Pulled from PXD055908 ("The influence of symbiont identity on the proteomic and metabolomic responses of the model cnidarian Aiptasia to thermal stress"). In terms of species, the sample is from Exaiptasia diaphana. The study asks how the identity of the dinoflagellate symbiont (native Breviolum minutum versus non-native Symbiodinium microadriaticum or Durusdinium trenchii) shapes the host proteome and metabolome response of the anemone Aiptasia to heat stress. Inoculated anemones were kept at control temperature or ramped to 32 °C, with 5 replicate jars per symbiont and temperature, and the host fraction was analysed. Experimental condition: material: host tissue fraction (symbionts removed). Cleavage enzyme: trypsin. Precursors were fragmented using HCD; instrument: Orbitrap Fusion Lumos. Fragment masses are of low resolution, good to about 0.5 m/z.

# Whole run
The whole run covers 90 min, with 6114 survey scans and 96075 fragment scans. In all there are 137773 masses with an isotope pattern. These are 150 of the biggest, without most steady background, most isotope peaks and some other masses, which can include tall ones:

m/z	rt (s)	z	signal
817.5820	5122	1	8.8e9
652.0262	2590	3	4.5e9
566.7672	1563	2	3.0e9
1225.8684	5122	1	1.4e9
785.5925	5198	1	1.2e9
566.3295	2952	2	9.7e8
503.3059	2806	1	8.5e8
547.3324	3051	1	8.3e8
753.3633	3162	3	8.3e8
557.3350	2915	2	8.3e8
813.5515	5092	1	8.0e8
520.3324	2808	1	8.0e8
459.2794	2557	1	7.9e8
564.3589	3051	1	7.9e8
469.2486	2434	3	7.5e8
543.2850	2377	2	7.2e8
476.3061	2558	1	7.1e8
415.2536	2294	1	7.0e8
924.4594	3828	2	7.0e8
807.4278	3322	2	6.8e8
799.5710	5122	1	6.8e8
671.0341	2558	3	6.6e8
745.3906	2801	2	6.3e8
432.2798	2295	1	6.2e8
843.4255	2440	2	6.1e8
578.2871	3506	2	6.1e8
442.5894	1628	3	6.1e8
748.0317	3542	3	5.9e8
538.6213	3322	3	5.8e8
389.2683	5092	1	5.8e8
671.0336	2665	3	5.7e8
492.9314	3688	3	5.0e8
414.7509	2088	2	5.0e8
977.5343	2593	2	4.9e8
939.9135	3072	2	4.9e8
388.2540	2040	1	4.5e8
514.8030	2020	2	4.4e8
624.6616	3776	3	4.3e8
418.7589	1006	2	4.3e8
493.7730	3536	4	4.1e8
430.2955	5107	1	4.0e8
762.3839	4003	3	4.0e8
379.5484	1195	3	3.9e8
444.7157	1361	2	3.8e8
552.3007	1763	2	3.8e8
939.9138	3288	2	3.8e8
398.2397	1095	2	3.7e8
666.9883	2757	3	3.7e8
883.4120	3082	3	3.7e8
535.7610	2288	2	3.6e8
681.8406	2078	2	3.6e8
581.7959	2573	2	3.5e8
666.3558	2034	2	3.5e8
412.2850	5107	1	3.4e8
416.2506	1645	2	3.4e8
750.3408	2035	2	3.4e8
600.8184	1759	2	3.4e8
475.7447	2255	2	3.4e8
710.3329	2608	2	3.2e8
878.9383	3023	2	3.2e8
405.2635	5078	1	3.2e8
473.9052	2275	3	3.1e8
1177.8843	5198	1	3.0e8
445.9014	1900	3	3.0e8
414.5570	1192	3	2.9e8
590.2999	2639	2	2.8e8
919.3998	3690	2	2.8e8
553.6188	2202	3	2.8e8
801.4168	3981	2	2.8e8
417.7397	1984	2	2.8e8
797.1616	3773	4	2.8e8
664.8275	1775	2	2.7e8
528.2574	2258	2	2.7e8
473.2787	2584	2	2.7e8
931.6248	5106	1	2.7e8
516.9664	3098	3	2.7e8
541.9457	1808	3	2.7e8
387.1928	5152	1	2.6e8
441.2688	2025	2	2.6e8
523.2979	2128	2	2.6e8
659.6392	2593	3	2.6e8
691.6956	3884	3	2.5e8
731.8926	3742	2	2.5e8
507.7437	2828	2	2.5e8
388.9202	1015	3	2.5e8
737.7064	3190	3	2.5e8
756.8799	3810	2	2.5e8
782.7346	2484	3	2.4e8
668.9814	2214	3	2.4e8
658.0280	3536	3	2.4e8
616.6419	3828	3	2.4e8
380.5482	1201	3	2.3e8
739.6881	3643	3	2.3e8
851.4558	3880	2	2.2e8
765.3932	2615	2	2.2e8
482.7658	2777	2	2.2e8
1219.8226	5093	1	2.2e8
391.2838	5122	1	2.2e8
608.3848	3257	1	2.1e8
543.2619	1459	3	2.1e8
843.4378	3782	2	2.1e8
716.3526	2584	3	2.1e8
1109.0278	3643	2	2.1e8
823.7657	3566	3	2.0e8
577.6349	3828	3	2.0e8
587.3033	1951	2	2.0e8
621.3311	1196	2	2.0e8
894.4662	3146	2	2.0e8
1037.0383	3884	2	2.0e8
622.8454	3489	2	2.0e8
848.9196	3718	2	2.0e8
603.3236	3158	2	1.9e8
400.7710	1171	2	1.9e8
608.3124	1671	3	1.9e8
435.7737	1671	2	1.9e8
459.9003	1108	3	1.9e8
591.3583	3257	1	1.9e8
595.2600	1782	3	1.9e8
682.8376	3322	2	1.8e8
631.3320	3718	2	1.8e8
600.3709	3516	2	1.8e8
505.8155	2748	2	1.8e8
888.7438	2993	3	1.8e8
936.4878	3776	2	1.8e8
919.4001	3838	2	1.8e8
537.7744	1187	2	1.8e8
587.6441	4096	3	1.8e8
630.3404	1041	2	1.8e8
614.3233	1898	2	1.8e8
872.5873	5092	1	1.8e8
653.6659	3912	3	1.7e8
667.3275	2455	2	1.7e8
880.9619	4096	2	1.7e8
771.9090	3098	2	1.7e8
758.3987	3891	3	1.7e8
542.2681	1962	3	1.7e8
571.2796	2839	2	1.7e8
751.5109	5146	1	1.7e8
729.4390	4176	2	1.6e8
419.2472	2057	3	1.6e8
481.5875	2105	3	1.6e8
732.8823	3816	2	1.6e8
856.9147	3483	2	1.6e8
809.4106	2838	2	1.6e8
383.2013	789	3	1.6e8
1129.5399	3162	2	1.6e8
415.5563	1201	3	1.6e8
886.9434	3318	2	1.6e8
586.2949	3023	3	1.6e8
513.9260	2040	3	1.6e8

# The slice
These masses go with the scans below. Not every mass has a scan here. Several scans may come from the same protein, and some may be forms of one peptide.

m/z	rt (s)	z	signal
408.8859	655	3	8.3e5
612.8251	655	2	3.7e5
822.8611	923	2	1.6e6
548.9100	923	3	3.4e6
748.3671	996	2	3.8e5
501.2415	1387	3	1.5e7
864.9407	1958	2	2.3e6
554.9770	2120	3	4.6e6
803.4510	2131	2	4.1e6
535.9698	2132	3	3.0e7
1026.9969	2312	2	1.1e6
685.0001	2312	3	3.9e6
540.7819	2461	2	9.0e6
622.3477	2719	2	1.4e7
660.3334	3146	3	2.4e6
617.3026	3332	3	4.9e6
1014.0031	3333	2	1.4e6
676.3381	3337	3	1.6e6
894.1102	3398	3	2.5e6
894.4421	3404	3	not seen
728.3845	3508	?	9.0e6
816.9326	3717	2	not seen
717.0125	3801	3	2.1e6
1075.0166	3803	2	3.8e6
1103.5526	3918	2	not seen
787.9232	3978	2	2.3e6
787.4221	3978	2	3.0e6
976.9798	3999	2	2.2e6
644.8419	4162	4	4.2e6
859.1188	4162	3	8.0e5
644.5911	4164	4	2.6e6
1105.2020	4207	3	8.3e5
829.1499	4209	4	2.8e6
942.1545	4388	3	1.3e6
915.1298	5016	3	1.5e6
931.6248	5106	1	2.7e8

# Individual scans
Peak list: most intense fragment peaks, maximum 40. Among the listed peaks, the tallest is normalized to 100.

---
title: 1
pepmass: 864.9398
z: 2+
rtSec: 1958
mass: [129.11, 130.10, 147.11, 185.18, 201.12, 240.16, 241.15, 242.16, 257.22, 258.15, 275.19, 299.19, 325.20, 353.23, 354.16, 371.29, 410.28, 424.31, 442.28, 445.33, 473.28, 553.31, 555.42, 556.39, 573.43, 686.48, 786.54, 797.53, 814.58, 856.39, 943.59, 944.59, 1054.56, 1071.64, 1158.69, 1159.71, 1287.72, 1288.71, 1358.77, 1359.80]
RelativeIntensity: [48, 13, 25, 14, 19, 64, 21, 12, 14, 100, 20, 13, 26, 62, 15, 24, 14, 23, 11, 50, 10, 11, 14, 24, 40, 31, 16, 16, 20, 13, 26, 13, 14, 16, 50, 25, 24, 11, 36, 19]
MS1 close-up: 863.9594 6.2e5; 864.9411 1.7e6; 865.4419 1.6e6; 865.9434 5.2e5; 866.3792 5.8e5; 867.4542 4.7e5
Explained peaks:
* 129.11 = y1-H2O+
* 147.11 = y1+
* 240.16 = b2-H2O+
* 257.22 = y2-H2O+
* 258.15 = b2+
* 275.19 = y2+
* 353.23 = b3-H2O+
* 371.29 = b3+
* 424.31 = b4-H2O+
* 442.28 = b4+
* 445.33 = y4+
* 553.31 = b5-H2O+
* 555.42 = y5-H2O+
* 556.39 = y5-NH3+
* 573.43 = y5+
* 686.48 = y6+
* 786.54 = b7+
* 797.53 = y7-NH3+
* 814.58 = y7+
* 943.59 = y8+
* 944.59 = y8+ 13C
* 1054.56 = y9-NH3+
* 1071.64 = y9+
* 1158.69 = y10+
* 1159.71 = y10+ 13C
* 1287.72 = y11+
* 1288.71 = y11+ 13C
* 1358.77 = y12+
* 1359.80 = y12+ 13C
Proposed sequence: EQIAESQEQIQGLQK (99%)

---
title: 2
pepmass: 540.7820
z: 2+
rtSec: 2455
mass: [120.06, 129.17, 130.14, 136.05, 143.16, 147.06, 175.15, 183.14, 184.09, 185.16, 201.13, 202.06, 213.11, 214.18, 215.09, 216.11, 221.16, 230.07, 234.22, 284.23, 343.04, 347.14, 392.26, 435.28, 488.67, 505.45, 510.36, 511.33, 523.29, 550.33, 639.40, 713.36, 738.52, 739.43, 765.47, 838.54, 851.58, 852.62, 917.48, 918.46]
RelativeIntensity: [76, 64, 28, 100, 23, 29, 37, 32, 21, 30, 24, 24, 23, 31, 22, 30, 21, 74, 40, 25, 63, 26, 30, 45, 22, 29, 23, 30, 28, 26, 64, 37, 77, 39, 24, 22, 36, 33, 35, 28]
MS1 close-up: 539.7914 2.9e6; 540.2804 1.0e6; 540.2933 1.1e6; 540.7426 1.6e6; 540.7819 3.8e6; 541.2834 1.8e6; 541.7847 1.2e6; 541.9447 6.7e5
Explained peaks:
* 129.17 = y1-H2O+
* 136.05 = Y immonium
* 147.06 = y1+
* 213.11 = b2-NH3+
* 216.11 = y2-H2O+
* 230.07 = b2+
* 234.22 = y2+
* 343.04 = b3+
* 347.14 = y3+
* 510.36 = y4+
* 639.40 = y5+
* 738.52 = y6+
* 739.43 = y6+ 13C
* 851.58 = y7+
Proposed sequence: NDLVEYISK (99%)

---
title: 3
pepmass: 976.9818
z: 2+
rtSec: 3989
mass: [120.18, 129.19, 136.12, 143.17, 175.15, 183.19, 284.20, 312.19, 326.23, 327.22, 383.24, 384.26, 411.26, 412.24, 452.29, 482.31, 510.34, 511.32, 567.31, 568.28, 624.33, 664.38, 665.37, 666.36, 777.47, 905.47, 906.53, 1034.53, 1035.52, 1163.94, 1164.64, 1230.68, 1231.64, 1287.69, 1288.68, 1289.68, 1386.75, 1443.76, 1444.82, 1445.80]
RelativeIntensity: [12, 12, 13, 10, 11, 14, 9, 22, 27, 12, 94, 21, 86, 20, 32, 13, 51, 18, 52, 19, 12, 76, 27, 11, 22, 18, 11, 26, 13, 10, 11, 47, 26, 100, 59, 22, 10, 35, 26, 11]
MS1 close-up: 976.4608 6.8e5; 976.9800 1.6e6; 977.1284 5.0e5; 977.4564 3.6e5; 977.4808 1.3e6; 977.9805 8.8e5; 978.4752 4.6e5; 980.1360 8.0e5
Explained peaks:
* 136.12 = Y immonium
* 175.15 = y1+
* 284.20 = a3+
* 312.19 = b3+
* 383.24 = a4+
* 411.26 = b4+
* 412.24 = b4+ 13C
* 452.29 = y3+
* 482.31 = a5+
* 510.34 = b5+
* 511.32 = b5+ 13C
* 567.31 = y4+ or b6+
* 664.38 = y5+
* 665.37 = y5+ 13C
* 666.36 = b7+
* 777.47 = y6+
* 905.47 = y7+
* 906.53 = y7+ 13C
* 1034.53 = y8+
* 1035.52 = y8+ 13C
* 1230.68 = y10+
* 1231.64 = y10+ 13C
* 1287.69 = y11+
* 1288.68 = y11+ 13C
* 1386.75 = y12+ or b14+
* 1443.76 = y13+
* 1444.82 = y13+ 13C
Proposed sequence: C[Pyro-carbamidomethyl]PAVVGVGPVEQLPDYNR (70%); else something unlisted (30%)

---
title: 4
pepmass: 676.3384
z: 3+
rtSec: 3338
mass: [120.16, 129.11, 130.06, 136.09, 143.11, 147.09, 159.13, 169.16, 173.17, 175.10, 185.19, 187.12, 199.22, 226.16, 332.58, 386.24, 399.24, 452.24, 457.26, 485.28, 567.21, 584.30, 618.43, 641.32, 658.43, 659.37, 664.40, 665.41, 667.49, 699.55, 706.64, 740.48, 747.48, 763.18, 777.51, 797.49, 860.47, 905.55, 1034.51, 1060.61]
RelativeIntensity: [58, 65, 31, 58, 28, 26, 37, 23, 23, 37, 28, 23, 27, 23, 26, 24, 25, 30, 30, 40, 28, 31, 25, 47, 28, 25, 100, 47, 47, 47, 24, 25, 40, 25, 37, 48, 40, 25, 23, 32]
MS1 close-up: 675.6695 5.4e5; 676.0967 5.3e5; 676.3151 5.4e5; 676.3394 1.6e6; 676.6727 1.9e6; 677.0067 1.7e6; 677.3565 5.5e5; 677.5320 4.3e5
Explained peaks:
* 136.09 = Y immonium
* 175.10 = y1+
* 332.58 = y5++
* 386.24 = b3+
* 399.24 = b8++
* 452.24 = y3+
* 457.26 = a4+
* 485.28 = b4+
* 567.21 = y4+ or y9++
* 584.30 = b5+
* 641.32 = b6+
* 664.40 = y5+
* 665.41 = y5+ 13C
* 740.48 = b7+
* 763.18 = y14-H2O++
* 777.51 = y6+
* 797.49 = b8+
* 905.55 = y7+ or y17++
* 1034.51 = y8+
Proposed sequence: [Carbamidomethyl]-C[Carbamidomethyl]PAVVGVGPVEQLPDYNR (70%); else something unlisted (30%)

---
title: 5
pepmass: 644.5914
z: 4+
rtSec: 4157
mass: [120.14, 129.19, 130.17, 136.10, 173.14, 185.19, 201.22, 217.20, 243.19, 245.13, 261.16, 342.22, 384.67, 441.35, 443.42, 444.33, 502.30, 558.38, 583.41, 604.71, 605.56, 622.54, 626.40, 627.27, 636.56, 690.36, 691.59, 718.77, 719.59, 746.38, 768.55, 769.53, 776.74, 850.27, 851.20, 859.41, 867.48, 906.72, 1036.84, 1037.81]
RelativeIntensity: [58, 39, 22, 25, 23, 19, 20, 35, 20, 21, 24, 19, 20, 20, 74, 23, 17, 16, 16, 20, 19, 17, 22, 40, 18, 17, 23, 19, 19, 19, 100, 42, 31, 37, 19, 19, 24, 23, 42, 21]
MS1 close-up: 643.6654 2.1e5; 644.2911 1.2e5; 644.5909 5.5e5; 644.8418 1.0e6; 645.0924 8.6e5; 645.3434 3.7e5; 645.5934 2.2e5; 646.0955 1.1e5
Explained peaks:
* 120.14 = F immonium
* 129.19 = y1-H2O+
* 136.10 = Y immonium
* 173.14 = b2+
* 441.35 = y12+++
* 443.42 = y4+
* 444.33 = y4+ 13C
* 558.38 = y5+
* 583.41 = b6-H2O+
* 604.71 = y11++ or y16+++
* 691.59 = y18+++
* 746.38 = b7-H2O+
* 768.55 = y7+
* 769.53 = y7+ 13C
* 776.74 = y14++
* 850.27 = y15++
* 859.41 = b8-H2O+
* 867.48 = y8+
* 906.72 = y16++
* 1036.84 = y18++
Proposed sequence: GDSPFPYIFDDIVNKVPIDPAKK (99%)

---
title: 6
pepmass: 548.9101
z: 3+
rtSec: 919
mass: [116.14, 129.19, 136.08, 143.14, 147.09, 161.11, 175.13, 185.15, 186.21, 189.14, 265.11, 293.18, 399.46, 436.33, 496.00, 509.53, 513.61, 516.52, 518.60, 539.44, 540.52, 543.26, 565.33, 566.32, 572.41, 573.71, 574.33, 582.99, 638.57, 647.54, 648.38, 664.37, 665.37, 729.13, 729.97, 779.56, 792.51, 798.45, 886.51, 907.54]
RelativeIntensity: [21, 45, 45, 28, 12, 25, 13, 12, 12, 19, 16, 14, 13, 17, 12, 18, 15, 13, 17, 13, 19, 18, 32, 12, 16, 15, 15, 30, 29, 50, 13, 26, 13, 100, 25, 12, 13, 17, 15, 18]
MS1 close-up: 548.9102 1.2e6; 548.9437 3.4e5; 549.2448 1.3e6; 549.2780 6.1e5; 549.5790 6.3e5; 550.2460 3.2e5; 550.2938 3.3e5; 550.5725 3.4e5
Explained peaks:
* 136.08 = Y immonium
* 161.11 = a2+
* 175.13 = y1+
* 189.14 = b2+
* 265.11 = y6+++
* 436.33 = y3+
* 518.60 = y8++
* 543.26 = prec-H2O+++
* 565.33 = y4+
* 566.32 = y4+ 13C
* 582.99 = y9++
* 647.54 = y10++
* 664.37 = y5+
* 665.37 = y5+ 13C
* 729.13 = y11++
* 779.56 = y12++
* 792.51 = y6+
* 907.54 = y7+
Proposed sequence: STYEEQDKVETC[Carbamidomethyl]R (99%)

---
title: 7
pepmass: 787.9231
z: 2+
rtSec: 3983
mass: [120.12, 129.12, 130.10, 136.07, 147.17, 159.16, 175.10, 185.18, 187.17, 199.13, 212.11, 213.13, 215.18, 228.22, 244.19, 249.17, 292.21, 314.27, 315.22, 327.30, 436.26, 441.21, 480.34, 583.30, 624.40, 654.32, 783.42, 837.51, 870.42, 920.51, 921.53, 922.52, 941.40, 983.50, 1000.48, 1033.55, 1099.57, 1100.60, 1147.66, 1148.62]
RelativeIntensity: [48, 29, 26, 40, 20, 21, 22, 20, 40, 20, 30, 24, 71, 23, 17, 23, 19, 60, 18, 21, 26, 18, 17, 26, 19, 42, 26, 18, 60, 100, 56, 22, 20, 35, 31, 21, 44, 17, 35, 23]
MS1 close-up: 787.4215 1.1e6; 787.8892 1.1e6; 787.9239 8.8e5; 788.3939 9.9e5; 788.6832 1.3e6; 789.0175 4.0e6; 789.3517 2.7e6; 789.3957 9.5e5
Explained peaks:
* 120.12 = F immonium
* 129.12 = y1-H2O+
* 147.17 = y1+
* 159.16 = W immonium
* 187.17 = a2+
* 215.18 = b2+
* 314.27 = b3+
* 480.34 = y3+
* 624.40 = y5+
* 654.32 = b6+
* 920.51 = y8+
* 921.53 = y8+ 13C
* 1033.55 = y9+
* 1147.66 = y10+
* 1148.62 = y10+ 13C
Proposed sequence: DVVINLPAQSGWFK selected as M+1 (99%)

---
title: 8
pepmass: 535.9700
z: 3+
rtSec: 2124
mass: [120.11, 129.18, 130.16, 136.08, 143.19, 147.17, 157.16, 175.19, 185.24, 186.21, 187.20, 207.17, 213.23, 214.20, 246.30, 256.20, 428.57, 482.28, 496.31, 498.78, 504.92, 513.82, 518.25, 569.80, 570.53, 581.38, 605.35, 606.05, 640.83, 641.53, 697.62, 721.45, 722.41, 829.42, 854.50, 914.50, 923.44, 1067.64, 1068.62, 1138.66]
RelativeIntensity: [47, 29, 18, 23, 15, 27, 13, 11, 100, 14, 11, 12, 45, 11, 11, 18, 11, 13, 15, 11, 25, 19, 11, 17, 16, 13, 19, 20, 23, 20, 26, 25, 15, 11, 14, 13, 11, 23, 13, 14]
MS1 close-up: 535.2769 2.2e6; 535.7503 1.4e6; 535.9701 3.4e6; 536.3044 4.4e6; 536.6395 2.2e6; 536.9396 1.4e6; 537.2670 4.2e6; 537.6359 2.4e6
Explained peaks:
* 129.18 = y1-H2O+
* 147.17 = y1+
* 185.24 = a2+
* 213.23 = b2+
* 246.30 = y2+
* 569.80 = y11++
* 605.35 = y12++
* 640.83 = y13++
* 697.62 = y14++
* 721.45 = b15-H2O++
* 854.50 = y7+
* 1067.64 = y10+
* 1068.62 = y10+ 13C
* 1138.66 = y11+
Proposed sequence: IVLAAAGGVNHDELVK (99%)

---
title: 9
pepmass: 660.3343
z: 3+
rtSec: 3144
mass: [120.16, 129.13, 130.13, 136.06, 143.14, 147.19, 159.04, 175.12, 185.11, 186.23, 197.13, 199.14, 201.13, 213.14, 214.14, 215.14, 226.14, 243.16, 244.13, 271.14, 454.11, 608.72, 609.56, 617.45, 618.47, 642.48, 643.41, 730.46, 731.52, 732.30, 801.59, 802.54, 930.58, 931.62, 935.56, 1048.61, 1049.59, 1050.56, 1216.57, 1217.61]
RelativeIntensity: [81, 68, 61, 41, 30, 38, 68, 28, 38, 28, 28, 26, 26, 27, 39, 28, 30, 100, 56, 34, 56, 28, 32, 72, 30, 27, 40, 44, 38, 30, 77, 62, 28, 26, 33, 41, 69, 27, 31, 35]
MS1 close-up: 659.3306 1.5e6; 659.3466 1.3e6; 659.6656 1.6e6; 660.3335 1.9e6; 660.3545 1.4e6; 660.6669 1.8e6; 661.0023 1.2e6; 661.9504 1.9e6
Explained peaks:
* 129.13 = y1-H2O+
* 136.06 = Y immonium
* 147.19 = y1+
* 159.04 = W immonium
* 197.13 = b2-NH3+
* 214.14 = b2+
* 617.45 = y5+
* 618.47 = y5+ 13C
* 730.46 = y6+
* 801.59 = y7+
* 930.58 = y8+
* 1049.59 = b8+
* 1050.56 = b8+ 13C
Proposed sequence: VNYDKENWEALTQQLK (99%)

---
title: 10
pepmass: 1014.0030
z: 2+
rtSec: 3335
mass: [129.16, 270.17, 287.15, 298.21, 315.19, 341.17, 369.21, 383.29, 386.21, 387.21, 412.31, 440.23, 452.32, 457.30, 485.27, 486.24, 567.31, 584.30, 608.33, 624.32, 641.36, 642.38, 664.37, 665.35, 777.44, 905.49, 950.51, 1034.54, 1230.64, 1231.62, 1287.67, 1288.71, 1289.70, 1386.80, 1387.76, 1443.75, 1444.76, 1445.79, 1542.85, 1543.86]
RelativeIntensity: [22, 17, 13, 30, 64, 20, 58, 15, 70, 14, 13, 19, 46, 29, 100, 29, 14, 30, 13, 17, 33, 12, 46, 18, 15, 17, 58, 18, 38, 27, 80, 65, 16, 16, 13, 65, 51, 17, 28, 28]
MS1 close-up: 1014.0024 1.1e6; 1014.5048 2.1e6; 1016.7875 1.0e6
Explained peaks:
* 287.15 = a2+
* 315.19 = b2+
* 386.21 = b3+
* 387.21 = b3+ 13C
* 452.32 = y3+
* 457.30 = a4+
* 485.27 = b4+
* 486.24 = b4+ 13C
* 567.31 = y4+
* 584.30 = b5+
* 624.32 = b6-NH3+
* 641.36 = b6+
* 642.38 = b6+ 13C
* 664.37 = y5+
* 665.35 = y5+ 13C
* 777.44 = y6+
* 905.49 = y7+
* 1034.54 = y8+
* 1230.64 = y10+
* 1231.62 = y10+ 13C
* 1287.67 = y11+
* 1288.71 = y11+ 13C
* 1386.80 = y12+
* 1387.76 = y12+ 13C
* 1443.75 = y13+
* 1444.76 = y13+ 13C
* 1542.85 = y14+
* 1543.86 = y14+ 13C
Proposed sequence: [Carbamidomethyl]-C[Carbamidomethyl]PAVVGVGPVEQLPDYNR (70%); else something unlisted (30%)

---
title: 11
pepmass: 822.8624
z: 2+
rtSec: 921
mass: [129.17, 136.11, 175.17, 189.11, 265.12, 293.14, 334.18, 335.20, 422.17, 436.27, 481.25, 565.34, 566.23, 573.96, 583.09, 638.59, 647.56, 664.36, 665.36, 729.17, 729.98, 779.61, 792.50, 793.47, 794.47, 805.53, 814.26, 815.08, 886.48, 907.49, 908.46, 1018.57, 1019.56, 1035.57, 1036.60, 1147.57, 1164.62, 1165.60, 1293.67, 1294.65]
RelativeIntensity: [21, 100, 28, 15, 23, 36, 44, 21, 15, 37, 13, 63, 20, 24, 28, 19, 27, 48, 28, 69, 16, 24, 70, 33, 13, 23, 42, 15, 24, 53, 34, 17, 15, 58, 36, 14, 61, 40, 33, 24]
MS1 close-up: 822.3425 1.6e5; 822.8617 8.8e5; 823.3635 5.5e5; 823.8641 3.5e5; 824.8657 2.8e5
Same neutral mass as scan 6, in a different charge state and at about the same time. Recurring here: scan 6's y4+, y5+, y6+, y7+, y9++, y10++, y11++ and y12++.
Explained peaks:
* 136.11 = Y immonium
* 175.17 = y1+
* 189.11 = b2+
* 334.18 = b3-H2O+
* 335.20 = y2+
* 436.27 = y3+
* 481.25 = b4+
* 565.34 = y4+
* 566.23 = y4+ 13C
* 573.96 = y9-H2O++
* 583.09 = y9++
* 638.59 = y10-H2O++
* 647.56 = y10++
* 664.36 = y5+
* 665.36 = y5+ 13C
* 729.17 = y11++
* 779.61 = y12++
* 792.50 = y6+
* 793.47 = y6+ 13C
* 814.26 = prec-H2O++
* 907.49 = y7+
* 908.46 = y7+ 13C
* 1018.57 = y8-NH3+
* 1035.57 = y8+
* 1036.60 = y8+ 13C
* 1147.57 = y9-NH3+
* 1164.62 = y9+
* 1165.60 = y9+ 13C
* 1293.67 = y10+
* 1294.65 = y10+ 13C
Proposed sequence: STYEEQDKVETC[Carbamidomethyl]R (99%)

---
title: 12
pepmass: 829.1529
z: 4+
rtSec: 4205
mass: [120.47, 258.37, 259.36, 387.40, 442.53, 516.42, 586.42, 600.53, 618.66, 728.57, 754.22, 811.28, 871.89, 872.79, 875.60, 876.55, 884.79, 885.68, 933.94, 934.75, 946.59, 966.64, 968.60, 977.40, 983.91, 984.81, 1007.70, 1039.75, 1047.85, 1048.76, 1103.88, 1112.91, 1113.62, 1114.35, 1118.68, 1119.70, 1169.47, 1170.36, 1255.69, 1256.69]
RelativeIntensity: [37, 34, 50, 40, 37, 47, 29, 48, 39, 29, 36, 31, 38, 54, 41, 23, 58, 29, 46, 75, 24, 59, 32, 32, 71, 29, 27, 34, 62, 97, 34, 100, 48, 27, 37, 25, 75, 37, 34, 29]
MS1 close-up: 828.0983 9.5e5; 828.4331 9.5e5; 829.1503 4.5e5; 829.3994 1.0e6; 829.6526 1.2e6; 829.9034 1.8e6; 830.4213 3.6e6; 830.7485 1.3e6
Explained peaks:
* 120.47 = F immonium
* 442.53 = y4+
* 600.53 = y6+
* 728.57 = y7+
* 811.28 = y15++
* 875.60 = y8+
* 876.55 = y8+ 13C
* 884.79 = y16++
* 933.94 = y17++
* 946.59 = y9+
* 977.40 = b8+
* 983.91 = y18++
* 1047.85 = y10+
* 1112.91 = y20++
* 1118.68 = y11+
* 1119.70 = y11+ 13C
* 1169.47 = y21++
* 1255.69 = y12+
* 1256.69 = y12+ 13C
Proposed sequence: EM[Oxidation]QEVDTQLEEVVFDHLHATAFQGTPLGR (99%)

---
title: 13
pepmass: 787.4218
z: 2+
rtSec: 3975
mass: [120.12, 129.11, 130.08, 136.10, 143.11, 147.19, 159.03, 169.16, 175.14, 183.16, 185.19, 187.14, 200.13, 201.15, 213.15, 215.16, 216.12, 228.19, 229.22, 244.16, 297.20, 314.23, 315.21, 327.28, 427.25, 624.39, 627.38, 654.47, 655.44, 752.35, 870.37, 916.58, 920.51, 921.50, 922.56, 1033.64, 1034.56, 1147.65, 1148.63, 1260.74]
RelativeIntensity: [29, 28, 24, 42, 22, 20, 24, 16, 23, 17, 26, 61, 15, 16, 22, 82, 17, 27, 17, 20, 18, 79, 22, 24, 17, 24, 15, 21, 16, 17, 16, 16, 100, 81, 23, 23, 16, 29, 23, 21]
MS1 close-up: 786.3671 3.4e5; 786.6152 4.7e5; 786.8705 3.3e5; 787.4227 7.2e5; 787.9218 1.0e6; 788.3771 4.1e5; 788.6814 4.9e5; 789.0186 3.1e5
Explained peaks:
* 120.12 = F immonium
* 129.11 = y1-H2O+
* 147.19 = y1+
* 159.03 = W immonium
* 187.14 = a2+
* 215.16 = b2+
* 297.20 = b3-NH3+
* 314.23 = b3+
* 427.25 = b4+
* 624.39 = y5+
* 654.47 = b6+
* 752.35 = y6+
* 920.51 = y8+
* 1033.64 = y9+
* 1034.56 = y9+ 13C
* 1147.65 = y10+
* 1148.63 = y10+ 13C
* 1260.74 = y11+
Proposed sequence: DVVINLPAQSGWFK (99%)

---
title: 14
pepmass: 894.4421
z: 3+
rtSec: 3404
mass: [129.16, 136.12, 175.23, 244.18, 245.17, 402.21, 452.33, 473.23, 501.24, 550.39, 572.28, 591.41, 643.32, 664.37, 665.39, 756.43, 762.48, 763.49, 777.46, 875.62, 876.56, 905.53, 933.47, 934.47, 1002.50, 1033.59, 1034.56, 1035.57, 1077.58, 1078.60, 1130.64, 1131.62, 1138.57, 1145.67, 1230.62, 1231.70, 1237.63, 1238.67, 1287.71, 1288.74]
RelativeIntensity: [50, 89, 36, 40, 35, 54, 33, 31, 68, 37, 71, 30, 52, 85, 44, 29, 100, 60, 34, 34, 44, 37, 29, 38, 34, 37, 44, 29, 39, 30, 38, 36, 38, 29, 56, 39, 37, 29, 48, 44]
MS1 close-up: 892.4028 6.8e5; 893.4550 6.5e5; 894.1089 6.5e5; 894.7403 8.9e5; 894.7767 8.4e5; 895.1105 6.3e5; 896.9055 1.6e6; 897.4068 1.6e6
Explained peaks:
* 136.12 = Y immonium
* 175.23 = y1+
* 452.33 = y3+
* 664.37 = y5+
* 665.39 = y5+ 13C
* 777.46 = y6+
* 905.53 = y7+
* 1034.56 = y8+
* 1035.57 = y8+ 13C
* 1138.57 = b9+
* 1230.62 = y10+
* 1231.70 = y10+ 13C
* 1237.63 = b10+
* 1238.67 = b10+ 13C
* 1287.71 = y11+
* 1288.74 = y11+ 13C
Proposed sequence: YIYDRC[Carbamidomethyl]PAVVGVGPVEQLPDYNR selected as M+1 (90%)

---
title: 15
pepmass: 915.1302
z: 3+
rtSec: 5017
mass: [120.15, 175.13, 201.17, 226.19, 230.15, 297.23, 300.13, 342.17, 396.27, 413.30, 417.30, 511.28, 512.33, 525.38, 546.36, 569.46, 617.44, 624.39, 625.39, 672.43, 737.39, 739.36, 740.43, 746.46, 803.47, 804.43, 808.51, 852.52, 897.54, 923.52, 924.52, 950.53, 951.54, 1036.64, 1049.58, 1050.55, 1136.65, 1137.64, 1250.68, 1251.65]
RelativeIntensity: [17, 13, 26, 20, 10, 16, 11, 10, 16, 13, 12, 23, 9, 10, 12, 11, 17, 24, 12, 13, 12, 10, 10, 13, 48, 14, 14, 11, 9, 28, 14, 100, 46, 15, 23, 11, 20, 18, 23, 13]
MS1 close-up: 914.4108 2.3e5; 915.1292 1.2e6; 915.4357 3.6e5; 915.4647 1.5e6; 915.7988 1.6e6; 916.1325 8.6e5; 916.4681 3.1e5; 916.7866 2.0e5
Explained peaks:
* 120.15 = F immonium
* 175.13 = y1+
* 201.17 = a2+
* 417.30 = y3+
* 525.38 = b5+
* 546.36 = y4+
* 617.44 = y5+
* 624.39 = b6+
* 625.39 = b6+ 13C
* 739.36 = b7+
* 740.43 = y13++
* 746.46 = y6+
* 803.47 = y7+
* 804.43 = y7+ 13C
* 852.52 = b8+
* 897.54 = b17++
* 950.53 = y8+
* 951.54 = y8+ 13C
* 1036.64 = b10+
* 1049.58 = y9+
* 1050.55 = y9+ 13C
* 1136.65 = y10+
* 1137.64 = y10+ 13C
* 1250.68 = y11+
* 1251.65 = y11+ 13C
Proposed sequence: DIPQAVDILADITQNSVFGEAEIER (99%)

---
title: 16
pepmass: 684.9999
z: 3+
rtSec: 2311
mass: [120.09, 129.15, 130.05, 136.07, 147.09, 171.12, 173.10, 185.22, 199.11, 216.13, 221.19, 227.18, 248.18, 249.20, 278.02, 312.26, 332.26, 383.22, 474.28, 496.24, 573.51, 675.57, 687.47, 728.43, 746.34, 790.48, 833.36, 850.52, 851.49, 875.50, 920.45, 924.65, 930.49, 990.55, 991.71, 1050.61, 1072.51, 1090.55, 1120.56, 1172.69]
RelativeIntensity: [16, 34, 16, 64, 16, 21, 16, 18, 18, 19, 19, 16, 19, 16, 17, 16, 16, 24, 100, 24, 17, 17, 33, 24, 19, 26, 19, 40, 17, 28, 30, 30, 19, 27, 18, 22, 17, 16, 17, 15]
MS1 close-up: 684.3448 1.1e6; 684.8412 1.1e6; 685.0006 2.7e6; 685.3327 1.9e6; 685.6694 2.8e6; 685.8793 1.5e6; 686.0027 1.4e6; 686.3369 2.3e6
Explained peaks:
* 129.15 = y1-H2O+
* 136.07 = Y immonium
* 147.09 = y1+ or a2+
* 248.18 = y2+
* 312.26 = b3+
* 383.22 = b4+
* 474.28 = y4+
* 496.24 = b5+
* 573.51 = y5+
* 687.47 = y6+
* 728.43 = b7-H2O+
* 746.34 = b7+
* 790.48 = b14++
* 833.36 = y7-NH3+
* 850.52 = y7+
* 851.49 = y7+ 13C
* 875.50 = b8+
* 1050.61 = y9+
* 1072.51 = b10-H2O+
* 1090.55 = b10+
Proposed sequence: SSHALSYEQSLYNVPETK (99%)

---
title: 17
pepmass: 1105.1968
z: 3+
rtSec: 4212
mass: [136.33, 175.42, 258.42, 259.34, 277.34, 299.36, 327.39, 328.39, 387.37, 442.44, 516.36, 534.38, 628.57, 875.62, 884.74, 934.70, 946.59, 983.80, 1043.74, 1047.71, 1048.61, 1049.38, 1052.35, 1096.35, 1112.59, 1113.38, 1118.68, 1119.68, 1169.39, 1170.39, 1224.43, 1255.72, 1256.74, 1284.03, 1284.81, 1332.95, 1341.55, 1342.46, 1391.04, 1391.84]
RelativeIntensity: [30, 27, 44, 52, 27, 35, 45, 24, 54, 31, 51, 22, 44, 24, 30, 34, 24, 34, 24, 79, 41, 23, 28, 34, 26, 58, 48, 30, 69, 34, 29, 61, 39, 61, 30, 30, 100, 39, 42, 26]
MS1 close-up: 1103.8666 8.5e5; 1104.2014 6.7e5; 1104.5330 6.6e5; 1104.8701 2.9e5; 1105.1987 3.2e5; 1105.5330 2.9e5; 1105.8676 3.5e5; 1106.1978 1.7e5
Same neutral mass as scan 12, in a different charge state and at about the same time. The peaks in common include that scan's y9+, y10+, y11+, y12+, y16++, y18++, y20++ and y21++.
Explained peaks:
* 175.42 = y1+
* 277.34 = b2+
* 327.39 = y3-H2O+
* 442.44 = y4+
* 516.36 = b4-H2O+
* 534.38 = b4+
* 628.57 = y12++
* 875.62 = y8+
* 884.74 = y16++
* 946.59 = y9+
* 983.80 = y18++
* 1047.71 = y10+
* 1048.61 = y10+ 13C
* 1112.59 = y20++
* 1118.68 = y11+
* 1119.68 = y11+ 13C
* 1169.39 = y21++
* 1224.43 = y22-H2O++
* 1255.72 = y12+
* 1256.74 = y12+ 13C
* 1284.03 = y23++
* 1341.55 = y24++
* 1391.04 = y25++
Proposed sequence: EM[Oxidation]QEVDTQLEEVVFDHLHATAFQGTPLGR (99%)

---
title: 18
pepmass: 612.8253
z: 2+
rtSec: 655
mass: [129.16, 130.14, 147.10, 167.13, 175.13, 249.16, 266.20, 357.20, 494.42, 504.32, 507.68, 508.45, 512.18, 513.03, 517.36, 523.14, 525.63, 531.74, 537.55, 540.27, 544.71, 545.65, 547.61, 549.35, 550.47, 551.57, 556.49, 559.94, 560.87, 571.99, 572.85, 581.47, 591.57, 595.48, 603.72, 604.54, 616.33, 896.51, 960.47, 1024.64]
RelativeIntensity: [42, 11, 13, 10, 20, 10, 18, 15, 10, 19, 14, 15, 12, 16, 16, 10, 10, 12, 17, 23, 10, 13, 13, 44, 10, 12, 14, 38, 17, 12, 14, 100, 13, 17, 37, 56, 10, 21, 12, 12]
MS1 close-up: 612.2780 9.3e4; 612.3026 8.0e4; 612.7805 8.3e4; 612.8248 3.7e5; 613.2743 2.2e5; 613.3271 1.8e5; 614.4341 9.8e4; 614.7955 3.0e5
Explained peaks:
* 175.13 = y1+
* 494.42 = b4+
* 513.03 = y8++
* 556.49 = y9++
* 603.72 = prec-H2O++
* 616.33 = y5+
* 1024.64 = y8+
Proposed sequence: ISHRDEAIQR (99%)

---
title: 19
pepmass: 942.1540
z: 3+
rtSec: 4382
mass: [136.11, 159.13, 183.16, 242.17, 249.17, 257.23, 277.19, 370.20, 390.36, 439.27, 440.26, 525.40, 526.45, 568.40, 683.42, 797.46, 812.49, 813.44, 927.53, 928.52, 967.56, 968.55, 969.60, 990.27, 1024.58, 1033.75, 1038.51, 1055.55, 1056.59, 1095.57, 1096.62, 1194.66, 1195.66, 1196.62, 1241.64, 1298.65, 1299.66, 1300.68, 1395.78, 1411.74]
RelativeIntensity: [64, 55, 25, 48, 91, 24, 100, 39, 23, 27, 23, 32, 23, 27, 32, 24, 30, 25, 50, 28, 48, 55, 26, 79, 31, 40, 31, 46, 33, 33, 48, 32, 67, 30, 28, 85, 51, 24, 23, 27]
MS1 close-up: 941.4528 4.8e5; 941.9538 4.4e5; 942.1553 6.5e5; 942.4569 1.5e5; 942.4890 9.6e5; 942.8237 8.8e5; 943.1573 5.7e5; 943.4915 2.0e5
Explained peaks:
* 136.11 = Y immonium
* 159.13 = W immonium
* 249.17 = a2+
* 257.23 = y2-H2O+
* 277.19 = b2+
* 370.20 = y3-H2O+
* 390.36 = b3+
* 525.40 = y4+
* 683.42 = y6+
* 812.49 = y7+
* 927.53 = y8+
* 928.52 = y8+ 13C
* 990.27 = y17++
* 1033.75 = y18++
* 1055.55 = y9+
* 1241.64 = y10+
* 1298.65 = y11+
* 1299.66 = y11+ 13C
* 1395.78 = b12-H2O+
* 1411.74 = y12+
Proposed sequence: YLLQQLSPIVEELGWQDEGTHLQK (99%)

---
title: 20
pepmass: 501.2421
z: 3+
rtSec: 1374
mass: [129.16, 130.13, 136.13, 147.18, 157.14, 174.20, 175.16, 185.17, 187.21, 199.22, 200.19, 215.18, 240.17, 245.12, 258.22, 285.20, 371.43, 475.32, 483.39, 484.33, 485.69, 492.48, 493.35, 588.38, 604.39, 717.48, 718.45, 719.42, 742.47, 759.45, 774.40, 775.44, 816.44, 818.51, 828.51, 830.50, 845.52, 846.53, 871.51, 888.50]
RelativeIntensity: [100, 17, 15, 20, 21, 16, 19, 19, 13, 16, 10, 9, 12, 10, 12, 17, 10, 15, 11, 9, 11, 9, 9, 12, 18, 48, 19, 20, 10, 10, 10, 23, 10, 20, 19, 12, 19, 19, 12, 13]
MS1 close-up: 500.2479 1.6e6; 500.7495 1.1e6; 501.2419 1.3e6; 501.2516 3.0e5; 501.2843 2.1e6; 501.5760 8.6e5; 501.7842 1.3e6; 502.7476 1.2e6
Explained peaks:
* 147.18 = a2+
* 157.14 = b2-H2O+ or y1-H2O+
* 175.16 = y1+ or b2+
* 485.69 = y8++
* 742.47 = y6+
* 871.51 = y7+
Proposed sequence: SSDELVESHETIR (90%)

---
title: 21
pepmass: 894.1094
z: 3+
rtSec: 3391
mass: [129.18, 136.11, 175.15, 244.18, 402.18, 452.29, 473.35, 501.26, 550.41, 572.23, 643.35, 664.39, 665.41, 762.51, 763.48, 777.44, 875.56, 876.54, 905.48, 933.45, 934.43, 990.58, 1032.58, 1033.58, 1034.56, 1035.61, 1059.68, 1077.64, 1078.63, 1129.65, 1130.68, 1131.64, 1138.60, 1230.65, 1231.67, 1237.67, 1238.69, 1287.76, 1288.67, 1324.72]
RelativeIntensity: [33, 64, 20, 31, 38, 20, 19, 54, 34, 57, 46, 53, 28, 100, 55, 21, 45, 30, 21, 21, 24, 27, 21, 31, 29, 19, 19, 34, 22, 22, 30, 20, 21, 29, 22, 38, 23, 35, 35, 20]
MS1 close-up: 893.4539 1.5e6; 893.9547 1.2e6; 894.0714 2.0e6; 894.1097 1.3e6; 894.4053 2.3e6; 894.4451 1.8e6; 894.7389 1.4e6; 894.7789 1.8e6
Explained peaks:
* 136.11 = Y immonium
* 175.15 = y1+
* 452.29 = y3+
* 664.39 = y5+
* 665.41 = y5+ 13C
* 777.44 = y6+
* 905.48 = y7+
* 1034.56 = y8+
* 1035.61 = y8+ 13C
* 1138.60 = b9+
* 1230.65 = y10+
* 1231.67 = y10+ 13C
* 1237.67 = b10+
* 1238.69 = b10+ 13C
* 1287.76 = y11+
* 1288.67 = y11+ 13C
Proposed sequence: YIYDRC[Carbamidomethyl]PAVVGVGPVEQLPDYNR (90%)

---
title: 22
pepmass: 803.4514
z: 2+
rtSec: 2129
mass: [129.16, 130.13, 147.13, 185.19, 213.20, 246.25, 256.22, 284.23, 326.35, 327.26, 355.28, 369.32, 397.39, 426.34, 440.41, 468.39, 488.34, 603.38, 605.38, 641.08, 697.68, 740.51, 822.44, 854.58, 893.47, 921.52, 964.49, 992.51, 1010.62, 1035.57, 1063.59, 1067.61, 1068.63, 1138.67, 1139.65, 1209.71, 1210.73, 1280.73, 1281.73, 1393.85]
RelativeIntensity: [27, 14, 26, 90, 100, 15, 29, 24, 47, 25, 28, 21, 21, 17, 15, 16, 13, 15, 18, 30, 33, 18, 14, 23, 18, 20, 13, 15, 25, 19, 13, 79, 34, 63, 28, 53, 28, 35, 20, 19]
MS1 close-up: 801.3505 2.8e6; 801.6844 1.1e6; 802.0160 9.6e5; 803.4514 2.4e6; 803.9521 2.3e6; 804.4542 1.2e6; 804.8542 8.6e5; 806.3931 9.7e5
The same neutral mass as scan 8, in a different charge state and at about the same time. Shared peaks include that scan's y1+, y2+, y7+, y10+, y11+, y12++, y13++ and y14++.
Explained peaks:
* 129.16 = y1-H2O+
* 147.13 = y1+
* 185.19 = a2+
* 213.20 = b2+
* 246.25 = y2+
* 326.35 = b3+
* 369.32 = a4+
* 397.39 = b4+
* 440.41 = a5+
* 468.39 = b5+
* 488.34 = y4+
* 603.38 = y5+
* 605.38 = y12++
* 641.08 = y13++
* 697.68 = y14++
* 740.51 = y6+
* 854.58 = y7+
* 992.51 = y9-H2O+
* 1010.62 = y9+
* 1067.61 = y10+
* 1068.63 = y10+ 13C
* 1138.67 = y11+
* 1139.65 = y11+ 13C
* 1209.71 = y12+
* 1210.73 = y12+ 13C
* 1280.73 = y13+
* 1281.73 = y13+ 13C
* 1393.85 = y14+
Proposed sequence: IVLAAAGGVNHDELVK (99%)

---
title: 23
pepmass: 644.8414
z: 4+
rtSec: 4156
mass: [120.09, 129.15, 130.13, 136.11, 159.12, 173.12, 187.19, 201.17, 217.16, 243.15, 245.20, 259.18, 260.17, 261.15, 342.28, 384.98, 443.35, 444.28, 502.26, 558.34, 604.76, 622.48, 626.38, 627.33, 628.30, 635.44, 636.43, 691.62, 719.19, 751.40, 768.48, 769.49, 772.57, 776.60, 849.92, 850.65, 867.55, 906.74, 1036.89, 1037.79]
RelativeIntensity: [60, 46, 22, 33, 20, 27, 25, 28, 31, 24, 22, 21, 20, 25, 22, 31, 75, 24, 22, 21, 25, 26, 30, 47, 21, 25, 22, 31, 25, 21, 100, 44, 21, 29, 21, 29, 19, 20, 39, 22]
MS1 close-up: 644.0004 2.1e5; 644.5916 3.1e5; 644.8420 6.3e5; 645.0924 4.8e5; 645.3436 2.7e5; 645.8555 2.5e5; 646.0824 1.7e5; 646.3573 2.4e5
Explained peaks:
* 120.09 = F immonium
* 129.15 = y1-H2O+
* 136.11 = Y immonium
* 173.12 = b2+
* 384.98 = y7++
* 443.35 = y4+
* 444.28 = y4+ 13C
* 558.34 = y5+
* 604.76 = y11++ or y16+++
* 691.62 = y18+++
* 719.19 = y13++
* 751.40 = y7-NH3+
* 768.48 = y7+
* 769.49 = y7+ 13C
* 776.60 = y14++
* 849.92 = y15++
* 867.55 = y8+
* 906.74 = y16++
* 1036.89 = y18++
Proposed sequence: GDSPFPYIFDDIVNKVPIDPAKK selected as M+1 (99%)

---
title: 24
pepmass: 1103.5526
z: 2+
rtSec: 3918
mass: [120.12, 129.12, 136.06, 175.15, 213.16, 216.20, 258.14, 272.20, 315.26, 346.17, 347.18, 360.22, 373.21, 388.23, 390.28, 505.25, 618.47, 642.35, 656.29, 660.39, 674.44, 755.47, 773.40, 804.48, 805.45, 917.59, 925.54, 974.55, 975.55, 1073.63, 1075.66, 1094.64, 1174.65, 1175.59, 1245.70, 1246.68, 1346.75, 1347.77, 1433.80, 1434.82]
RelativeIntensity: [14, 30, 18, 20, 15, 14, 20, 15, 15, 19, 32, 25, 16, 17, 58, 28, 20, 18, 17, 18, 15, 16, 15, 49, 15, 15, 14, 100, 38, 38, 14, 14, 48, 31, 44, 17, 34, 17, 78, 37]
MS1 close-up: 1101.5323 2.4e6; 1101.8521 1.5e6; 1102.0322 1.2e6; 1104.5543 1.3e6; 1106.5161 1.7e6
Explained peaks:
* 175.15 = y1+
* 272.20 = b3+
* 373.21 = a4+ or y4-NH3+
* 390.28 = y4+
* 505.25 = y5+
* 618.47 = y6+
* 642.35 = b7-H2O+
* 660.39 = b7+
* 755.47 = b8-H2O+
* 773.40 = b8+
* 804.48 = y7+
* 805.45 = y7+ 13C
* 917.59 = y8+
* 974.55 = y9+
* 975.55 = y9+ 13C
* 1073.63 = y10+
* 1094.64 = prec-H2O++
* 1174.65 = y11+
* 1175.59 = y11+ 13C
* 1245.70 = y12+
* 1246.68 = y12+ 13C
* 1346.75 = y13+
* 1347.77 = y13+ 13C
* 1433.80 = y14+
* 1434.82 = y14+ 13C
Proposed sequence: VATEDSGISTATVGLWIDAGSR (99%)

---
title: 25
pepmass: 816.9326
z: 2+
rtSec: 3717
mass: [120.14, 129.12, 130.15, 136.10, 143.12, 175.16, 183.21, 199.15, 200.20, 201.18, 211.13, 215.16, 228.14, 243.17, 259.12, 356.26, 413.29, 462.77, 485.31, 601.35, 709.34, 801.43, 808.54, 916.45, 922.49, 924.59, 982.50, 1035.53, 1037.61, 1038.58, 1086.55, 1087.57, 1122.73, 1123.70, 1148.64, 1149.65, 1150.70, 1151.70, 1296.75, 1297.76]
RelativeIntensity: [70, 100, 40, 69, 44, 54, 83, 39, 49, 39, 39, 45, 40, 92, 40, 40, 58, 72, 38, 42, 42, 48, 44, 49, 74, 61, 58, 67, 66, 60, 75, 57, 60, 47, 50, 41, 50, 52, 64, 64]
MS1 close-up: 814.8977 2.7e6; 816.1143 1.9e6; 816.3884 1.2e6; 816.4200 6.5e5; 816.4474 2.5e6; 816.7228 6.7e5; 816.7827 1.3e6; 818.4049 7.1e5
Explained peaks:
* 136.10 = Y immonium
* 175.16 = y1+
* 215.16 = a2+
* 243.17 = b2+
* 356.26 = b3+
* 485.31 = b4+
* 709.34 = y5+
* 922.49 = y7+
* 924.59 = b8+
* 1035.53 = y8+
* 1148.64 = y9+
* 1149.65 = y9+ 13C
Proposed sequence: LELELLNVQENYR (99%)

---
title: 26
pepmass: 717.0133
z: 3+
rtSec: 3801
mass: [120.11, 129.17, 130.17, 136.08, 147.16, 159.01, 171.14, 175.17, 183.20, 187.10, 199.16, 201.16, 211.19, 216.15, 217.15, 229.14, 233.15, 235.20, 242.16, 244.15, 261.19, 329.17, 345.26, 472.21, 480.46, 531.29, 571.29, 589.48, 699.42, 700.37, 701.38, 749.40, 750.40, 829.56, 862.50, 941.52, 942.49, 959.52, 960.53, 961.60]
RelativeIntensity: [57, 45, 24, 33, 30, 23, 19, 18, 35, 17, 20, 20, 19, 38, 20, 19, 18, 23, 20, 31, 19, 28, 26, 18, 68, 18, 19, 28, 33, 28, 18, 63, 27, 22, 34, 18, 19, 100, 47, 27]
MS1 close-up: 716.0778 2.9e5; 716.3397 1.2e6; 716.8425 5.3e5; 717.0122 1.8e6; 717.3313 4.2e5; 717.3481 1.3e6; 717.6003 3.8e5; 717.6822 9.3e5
Explained peaks:
* 175.17 = y1+
* 199.16 = b2-NH3+
* 216.15 = b2+
* 329.17 = b3+
* 345.26 = y3+
* 480.46 = y8++
* 571.29 = b5-H2O+ or y5-H2O+
* 589.48 = y5+ or b5+
* 699.42 = b6-H2O+
* 749.40 = y6+
* 750.40 = y6+ 13C
* 862.50 = y7+
* 941.52 = y8-H2O+
* 942.49 = y8-NH3+
* 959.52 = y8+
* 960.53 = y8+ 13C
Proposed sequence: TNILM[Oxidation]QLDGSTPIC[Carbamidomethyl]EDIGR (90%)

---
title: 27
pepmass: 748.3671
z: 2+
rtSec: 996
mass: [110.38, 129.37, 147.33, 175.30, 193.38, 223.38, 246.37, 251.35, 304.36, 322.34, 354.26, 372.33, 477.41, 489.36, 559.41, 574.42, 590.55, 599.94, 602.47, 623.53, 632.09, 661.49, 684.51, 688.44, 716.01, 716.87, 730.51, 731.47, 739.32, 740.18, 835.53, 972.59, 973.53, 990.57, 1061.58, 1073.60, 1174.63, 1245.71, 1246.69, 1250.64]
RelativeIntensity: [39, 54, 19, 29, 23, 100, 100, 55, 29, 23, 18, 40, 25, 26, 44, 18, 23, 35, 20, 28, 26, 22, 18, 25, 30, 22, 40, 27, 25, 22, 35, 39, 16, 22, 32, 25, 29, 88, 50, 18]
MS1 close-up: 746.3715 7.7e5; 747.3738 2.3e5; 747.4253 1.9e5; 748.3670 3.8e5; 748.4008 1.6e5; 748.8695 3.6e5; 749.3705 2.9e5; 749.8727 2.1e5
Explained peaks:
* 175.30 = y1+
* 223.38 = a2+
* 246.37 = y2+
* 251.35 = b2+
* 304.36 = b3-H2O+
* 322.34 = b3+
* 559.41 = y5+
* 623.53 = y11++
* 661.49 = b6+
* 688.44 = y6+
* 739.32 = prec-H2O++
* 835.53 = y7+
* 972.59 = y8+
* 973.53 = y8+ 13C
* 1073.60 = y9+
* 1174.63 = y10+
* 1245.71 = y11+
* 1246.69 = y11+ 13C
* 1250.64 = b11+
Proposed sequence: HIATTHFEPTDAR (99%)

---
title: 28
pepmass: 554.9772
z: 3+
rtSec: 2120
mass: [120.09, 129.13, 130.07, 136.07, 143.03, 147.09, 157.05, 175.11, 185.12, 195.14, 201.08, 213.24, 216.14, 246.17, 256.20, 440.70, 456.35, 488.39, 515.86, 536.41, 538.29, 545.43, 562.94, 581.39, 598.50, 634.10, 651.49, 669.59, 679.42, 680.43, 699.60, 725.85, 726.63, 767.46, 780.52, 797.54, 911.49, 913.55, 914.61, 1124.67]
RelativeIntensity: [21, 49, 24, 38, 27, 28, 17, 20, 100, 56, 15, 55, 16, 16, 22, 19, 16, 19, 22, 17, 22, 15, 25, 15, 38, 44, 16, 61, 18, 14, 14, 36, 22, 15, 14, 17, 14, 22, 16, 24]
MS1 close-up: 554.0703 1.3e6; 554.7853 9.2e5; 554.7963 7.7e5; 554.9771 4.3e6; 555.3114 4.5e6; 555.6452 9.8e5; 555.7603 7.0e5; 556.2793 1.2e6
Against scan 22, this peptide measures about 57.02 Da heavier. The peaks in common include scan 22's b2+, y1+, y2+ and y4+. Moved by the same mass, divided by the ion's charge: that scan's y6+ to 797.54, y7+ to 911.49, y10+ to 1124.67, y12++ to 634.10, y13++ to 669.59.
Explained peaks:
* 129.13 = y1-H2O+
* 147.09 = y1+
* 185.12 = a2+
* 195.14 = b2-H2O+
* 213.24 = b2+
* 246.17 = y2+
* 456.35 = y7++
* 488.39 = y4+
* 562.94 = y10++
* 598.50 = y11++
* 634.10 = y12++
* 669.59 = y13++
* 725.85 = y14++
* 780.52 = y6-NH3+
* 797.54 = y6+
* 911.49 = y7+
* 1124.67 = y10+
Proposed sequence: IVLAAAGGVNH[Carbamidomethyl]DELVK (60%); else IVLAAAGGVNHDE[Carbamidomethyl]LVK (10%); else IVLAAAGGVNHD[Carbamidomethyl]ELVK (5%); else something unlisted (25%)

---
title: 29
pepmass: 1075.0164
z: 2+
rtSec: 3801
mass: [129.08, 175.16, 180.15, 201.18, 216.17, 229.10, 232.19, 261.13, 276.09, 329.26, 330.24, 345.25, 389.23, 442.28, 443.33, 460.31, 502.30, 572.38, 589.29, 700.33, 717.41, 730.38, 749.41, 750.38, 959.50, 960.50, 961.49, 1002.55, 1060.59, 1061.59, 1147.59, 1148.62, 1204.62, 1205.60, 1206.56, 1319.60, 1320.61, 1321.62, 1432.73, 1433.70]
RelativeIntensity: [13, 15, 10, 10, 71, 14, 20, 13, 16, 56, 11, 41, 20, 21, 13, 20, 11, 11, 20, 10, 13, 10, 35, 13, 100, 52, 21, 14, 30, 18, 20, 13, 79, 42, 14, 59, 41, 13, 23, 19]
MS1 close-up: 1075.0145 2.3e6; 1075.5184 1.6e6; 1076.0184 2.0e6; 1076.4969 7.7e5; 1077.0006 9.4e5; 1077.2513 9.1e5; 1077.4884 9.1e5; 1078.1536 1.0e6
The same neutral mass as scan 26, in a different charge state and at about the same time. Shared peaks include that scan's b2+, b3+, y1+, y3+, y6+ and y8+.
Explained peaks:
* 175.16 = y1+
* 216.17 = b2+
* 232.19 = y2+
* 329.26 = b3+
* 345.25 = y3+
* 442.28 = b4+
* 460.31 = y4+
* 572.38 = b5-NH3+ or y5-NH3+
* 589.29 = y5+ or b5+
* 700.33 = b6-NH3+
* 717.41 = b6+
* 749.41 = y6+
* 750.38 = y6+ 13C
* 959.50 = y8+
* 960.50 = y8+ 13C
* 1002.55 = b9+
* 1060.59 = y9+
* 1061.59 = y9+ 13C
* 1147.59 = y10+
* 1148.62 = y10+ 13C
* 1204.62 = y11+
* 1205.60 = y11+ 13C
* 1319.60 = y12+
* 1320.61 = y12+ 13C
* 1432.73 = y13+
* 1433.70 = y13+ 13C
Proposed sequence: TNILM[Oxidation]QLDGSTPIC[Carbamidomethyl]EDIGR (99%)

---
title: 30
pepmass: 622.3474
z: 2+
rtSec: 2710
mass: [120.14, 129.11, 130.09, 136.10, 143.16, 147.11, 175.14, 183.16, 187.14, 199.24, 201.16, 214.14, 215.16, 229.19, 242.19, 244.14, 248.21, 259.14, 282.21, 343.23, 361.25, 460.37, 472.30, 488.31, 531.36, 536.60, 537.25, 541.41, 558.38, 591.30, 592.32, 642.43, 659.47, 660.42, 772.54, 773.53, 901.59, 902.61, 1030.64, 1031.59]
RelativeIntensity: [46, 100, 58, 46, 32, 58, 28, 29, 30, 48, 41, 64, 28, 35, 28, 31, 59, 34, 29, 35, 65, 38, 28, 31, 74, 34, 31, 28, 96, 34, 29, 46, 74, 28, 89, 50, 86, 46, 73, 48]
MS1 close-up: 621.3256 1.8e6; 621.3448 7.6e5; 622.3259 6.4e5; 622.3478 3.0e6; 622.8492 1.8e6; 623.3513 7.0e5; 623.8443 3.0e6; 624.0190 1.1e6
Explained peaks:
* 129.11 = y1-H2O+
* 147.11 = y1+
* 214.14 = b3+
* 248.21 = y2+
* 343.23 = b4+
* 361.25 = y3+
* 460.37 = y4+
* 472.30 = b5+
* 531.36 = y5+
* 659.47 = y6+
* 660.42 = y6+ 13C
* 772.54 = y7+
* 773.53 = y7+ 13C
* 901.59 = y8+
* 902.61 = y8+ 13C
* 1030.64 = y9+
* 1031.59 = y9+ 13C
Proposed sequence: GGVEEIQAVITK (99%)

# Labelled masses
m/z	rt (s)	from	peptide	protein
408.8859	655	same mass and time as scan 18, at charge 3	ISHRDEAIQR	Uncharacterized protein (A0A913X2C6)
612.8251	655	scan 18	ISHRDEAIQR	Uncharacterized protein (A0A913X2C6)
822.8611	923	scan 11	STYEEQDKVETC[Carbamidomethyl]R	Mitochondrial-processing peptidase subunit beta (A0A913XHY2)
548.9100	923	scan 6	STYEEQDKVETC[Carbamidomethyl]R	Mitochondrial-processing peptidase subunit beta (A0A913XHY2)
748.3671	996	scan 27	HIATTHFEPTDAR	Aminopeptidase (A0A913XU19)
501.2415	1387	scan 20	SSDELVESHETIR	Uncharacterized protein (A0A913X2C6)
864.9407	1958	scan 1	EQIAESQEQIQGLQK	Uncharacterized protein (A0A913X2C6)
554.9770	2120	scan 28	IVLAAAGGVNH[Carbamidomethyl]DELVK (uncertain)	Mitochondrial-processing peptidase subunit beta (A0A913XHY2), if the peptide is right
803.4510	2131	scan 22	IVLAAAGGVNHDELVK	Mitochondrial-processing peptidase subunit beta (A0A913XHY2)
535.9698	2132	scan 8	IVLAAAGGVNHDELVK	Mitochondrial-processing peptidase subunit beta (A0A913XHY2)
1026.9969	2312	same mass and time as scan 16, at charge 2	SSHALSYEQSLYNVPETK	Mitochondrial-processing peptidase subunit beta (A0A913XHY2)
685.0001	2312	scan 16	SSHALSYEQSLYNVPETK	Mitochondrial-processing peptidase subunit beta (A0A913XHY2)
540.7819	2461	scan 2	NDLVEYISK	Mitochondrial-processing peptidase subunit beta (A0A913XHY2)
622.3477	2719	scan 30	GGVEEIQAVITK	Uncharacterized protein (A0A913YLN5)
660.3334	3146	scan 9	VNYDKENWEALTQQLK	Aminopeptidase (A0A913XU19)
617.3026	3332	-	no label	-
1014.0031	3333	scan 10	[Carbamidomethyl]-C[Carbamidomethyl]PAVVGVGPVEQLPDYNR (uncertain)	Mitochondrial-processing peptidase subunit beta (A0A913XHY2), if the peptide is right
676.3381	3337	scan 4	[Carbamidomethyl]-C[Carbamidomethyl]PAVVGVGPVEQLPDYNR (uncertain)	Mitochondrial-processing peptidase subunit beta (A0A913XHY2), if the peptide is right
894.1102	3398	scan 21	YIYDRC[Carbamidomethyl]PAVVGVGPVEQLPDYNR	Mitochondrial-processing peptidase subunit beta (A0A913XHY2)
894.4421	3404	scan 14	YIYDRC[Carbamidomethyl]PAVVGVGPVEQLPDYNR selected as M+1	Mitochondrial-processing peptidase subunit beta (A0A913XHY2)
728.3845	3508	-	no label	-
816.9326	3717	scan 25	LELELLNVQENYR	Uncharacterized protein (A0A913X2C6)
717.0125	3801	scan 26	TNILM[Oxidation]QLDGSTPIC[Carbamidomethyl]EDIGR	Mitochondrial-processing peptidase subunit beta (A0A913XHY2)
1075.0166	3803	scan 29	TNILM[Oxidation]QLDGSTPIC[Carbamidomethyl]EDIGR	Mitochondrial-processing peptidase subunit beta (A0A913XHY2)
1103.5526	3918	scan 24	VATEDSGISTATVGLWIDAGSR	Mitochondrial-processing peptidase subunit beta (A0A913XHY2)
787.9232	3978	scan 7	DVVINLPAQSGWFK selected as M+1	Aminopeptidase (A0A913XU19)
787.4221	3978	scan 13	DVVINLPAQSGWFK	Aminopeptidase (A0A913XU19)
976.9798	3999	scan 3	C[Pyro-carbamidomethyl]PAVVGVGPVEQLPDYNR (uncertain)	Mitochondrial-processing peptidase subunit beta (A0A913XHY2), if the peptide is right
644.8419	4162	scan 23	GDSPFPYIFDDIVNKVPIDPAKK selected as M+1	Uncharacterized protein (A0A913YLN5)
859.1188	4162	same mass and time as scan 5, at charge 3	GDSPFPYIFDDIVNKVPIDPAKK	Uncharacterized protein (A0A913YLN5)
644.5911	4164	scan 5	GDSPFPYIFDDIVNKVPIDPAKK	Uncharacterized protein (A0A913YLN5)
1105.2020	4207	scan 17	EM[Oxidation]QEVDTQLEEVVFDHLHATAFQGTPLGR	Mitochondrial-processing peptidase subunit beta (A0A913XHY2)
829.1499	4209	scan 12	EM[Oxidation]QEVDTQLEEVVFDHLHATAFQGTPLGR	Mitochondrial-processing peptidase subunit beta (A0A913XHY2)
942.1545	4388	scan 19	YLLQQLSPIVEELGWQDEGTHLQK	Aminopeptidase (A0A913XU19)
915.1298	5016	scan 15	DIPQAVDILADITQNSVFGEAEIER	Mitochondrial-processing peptidase subunit beta (A0A913XHY2)
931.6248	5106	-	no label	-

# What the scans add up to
- Scans 1, 18, 20 and 25: 4 peptides of Uncharacterized protein (A0A913X2C6). These scans cover residues 498-512, 655-664, 686-698 and 1002-1014 of its 1214 residues.
- Scans 2, 6, 8, 11, 12, 14, 15, 16, 17, 21, 22, 24, 26 and 29: 9 peptides of Mitochondrial-processing peptidase subunit beta (A0A913XHY2). These scans cover residues 39-56, 66-87, 146-170, 178-206, 221-229, 236-251, 262-274, 402-420 and 453-475 of its 485 residues. Scans 3, 4, 10 and 28 may belong here too.
- Scans 5, 23 and 30: 2 peptides of Uncharacterized protein (A0A913YLN5). These scans cover residues 254-276 and 348-359 of its 419 residues.
- Scans 7, 9, 13, 19 and 27: 4 peptides of Aminopeptidase (A0A913XU19). These scans cover residues 254-266, 653-666, 677-692 and 767-790 of its 1064 residues.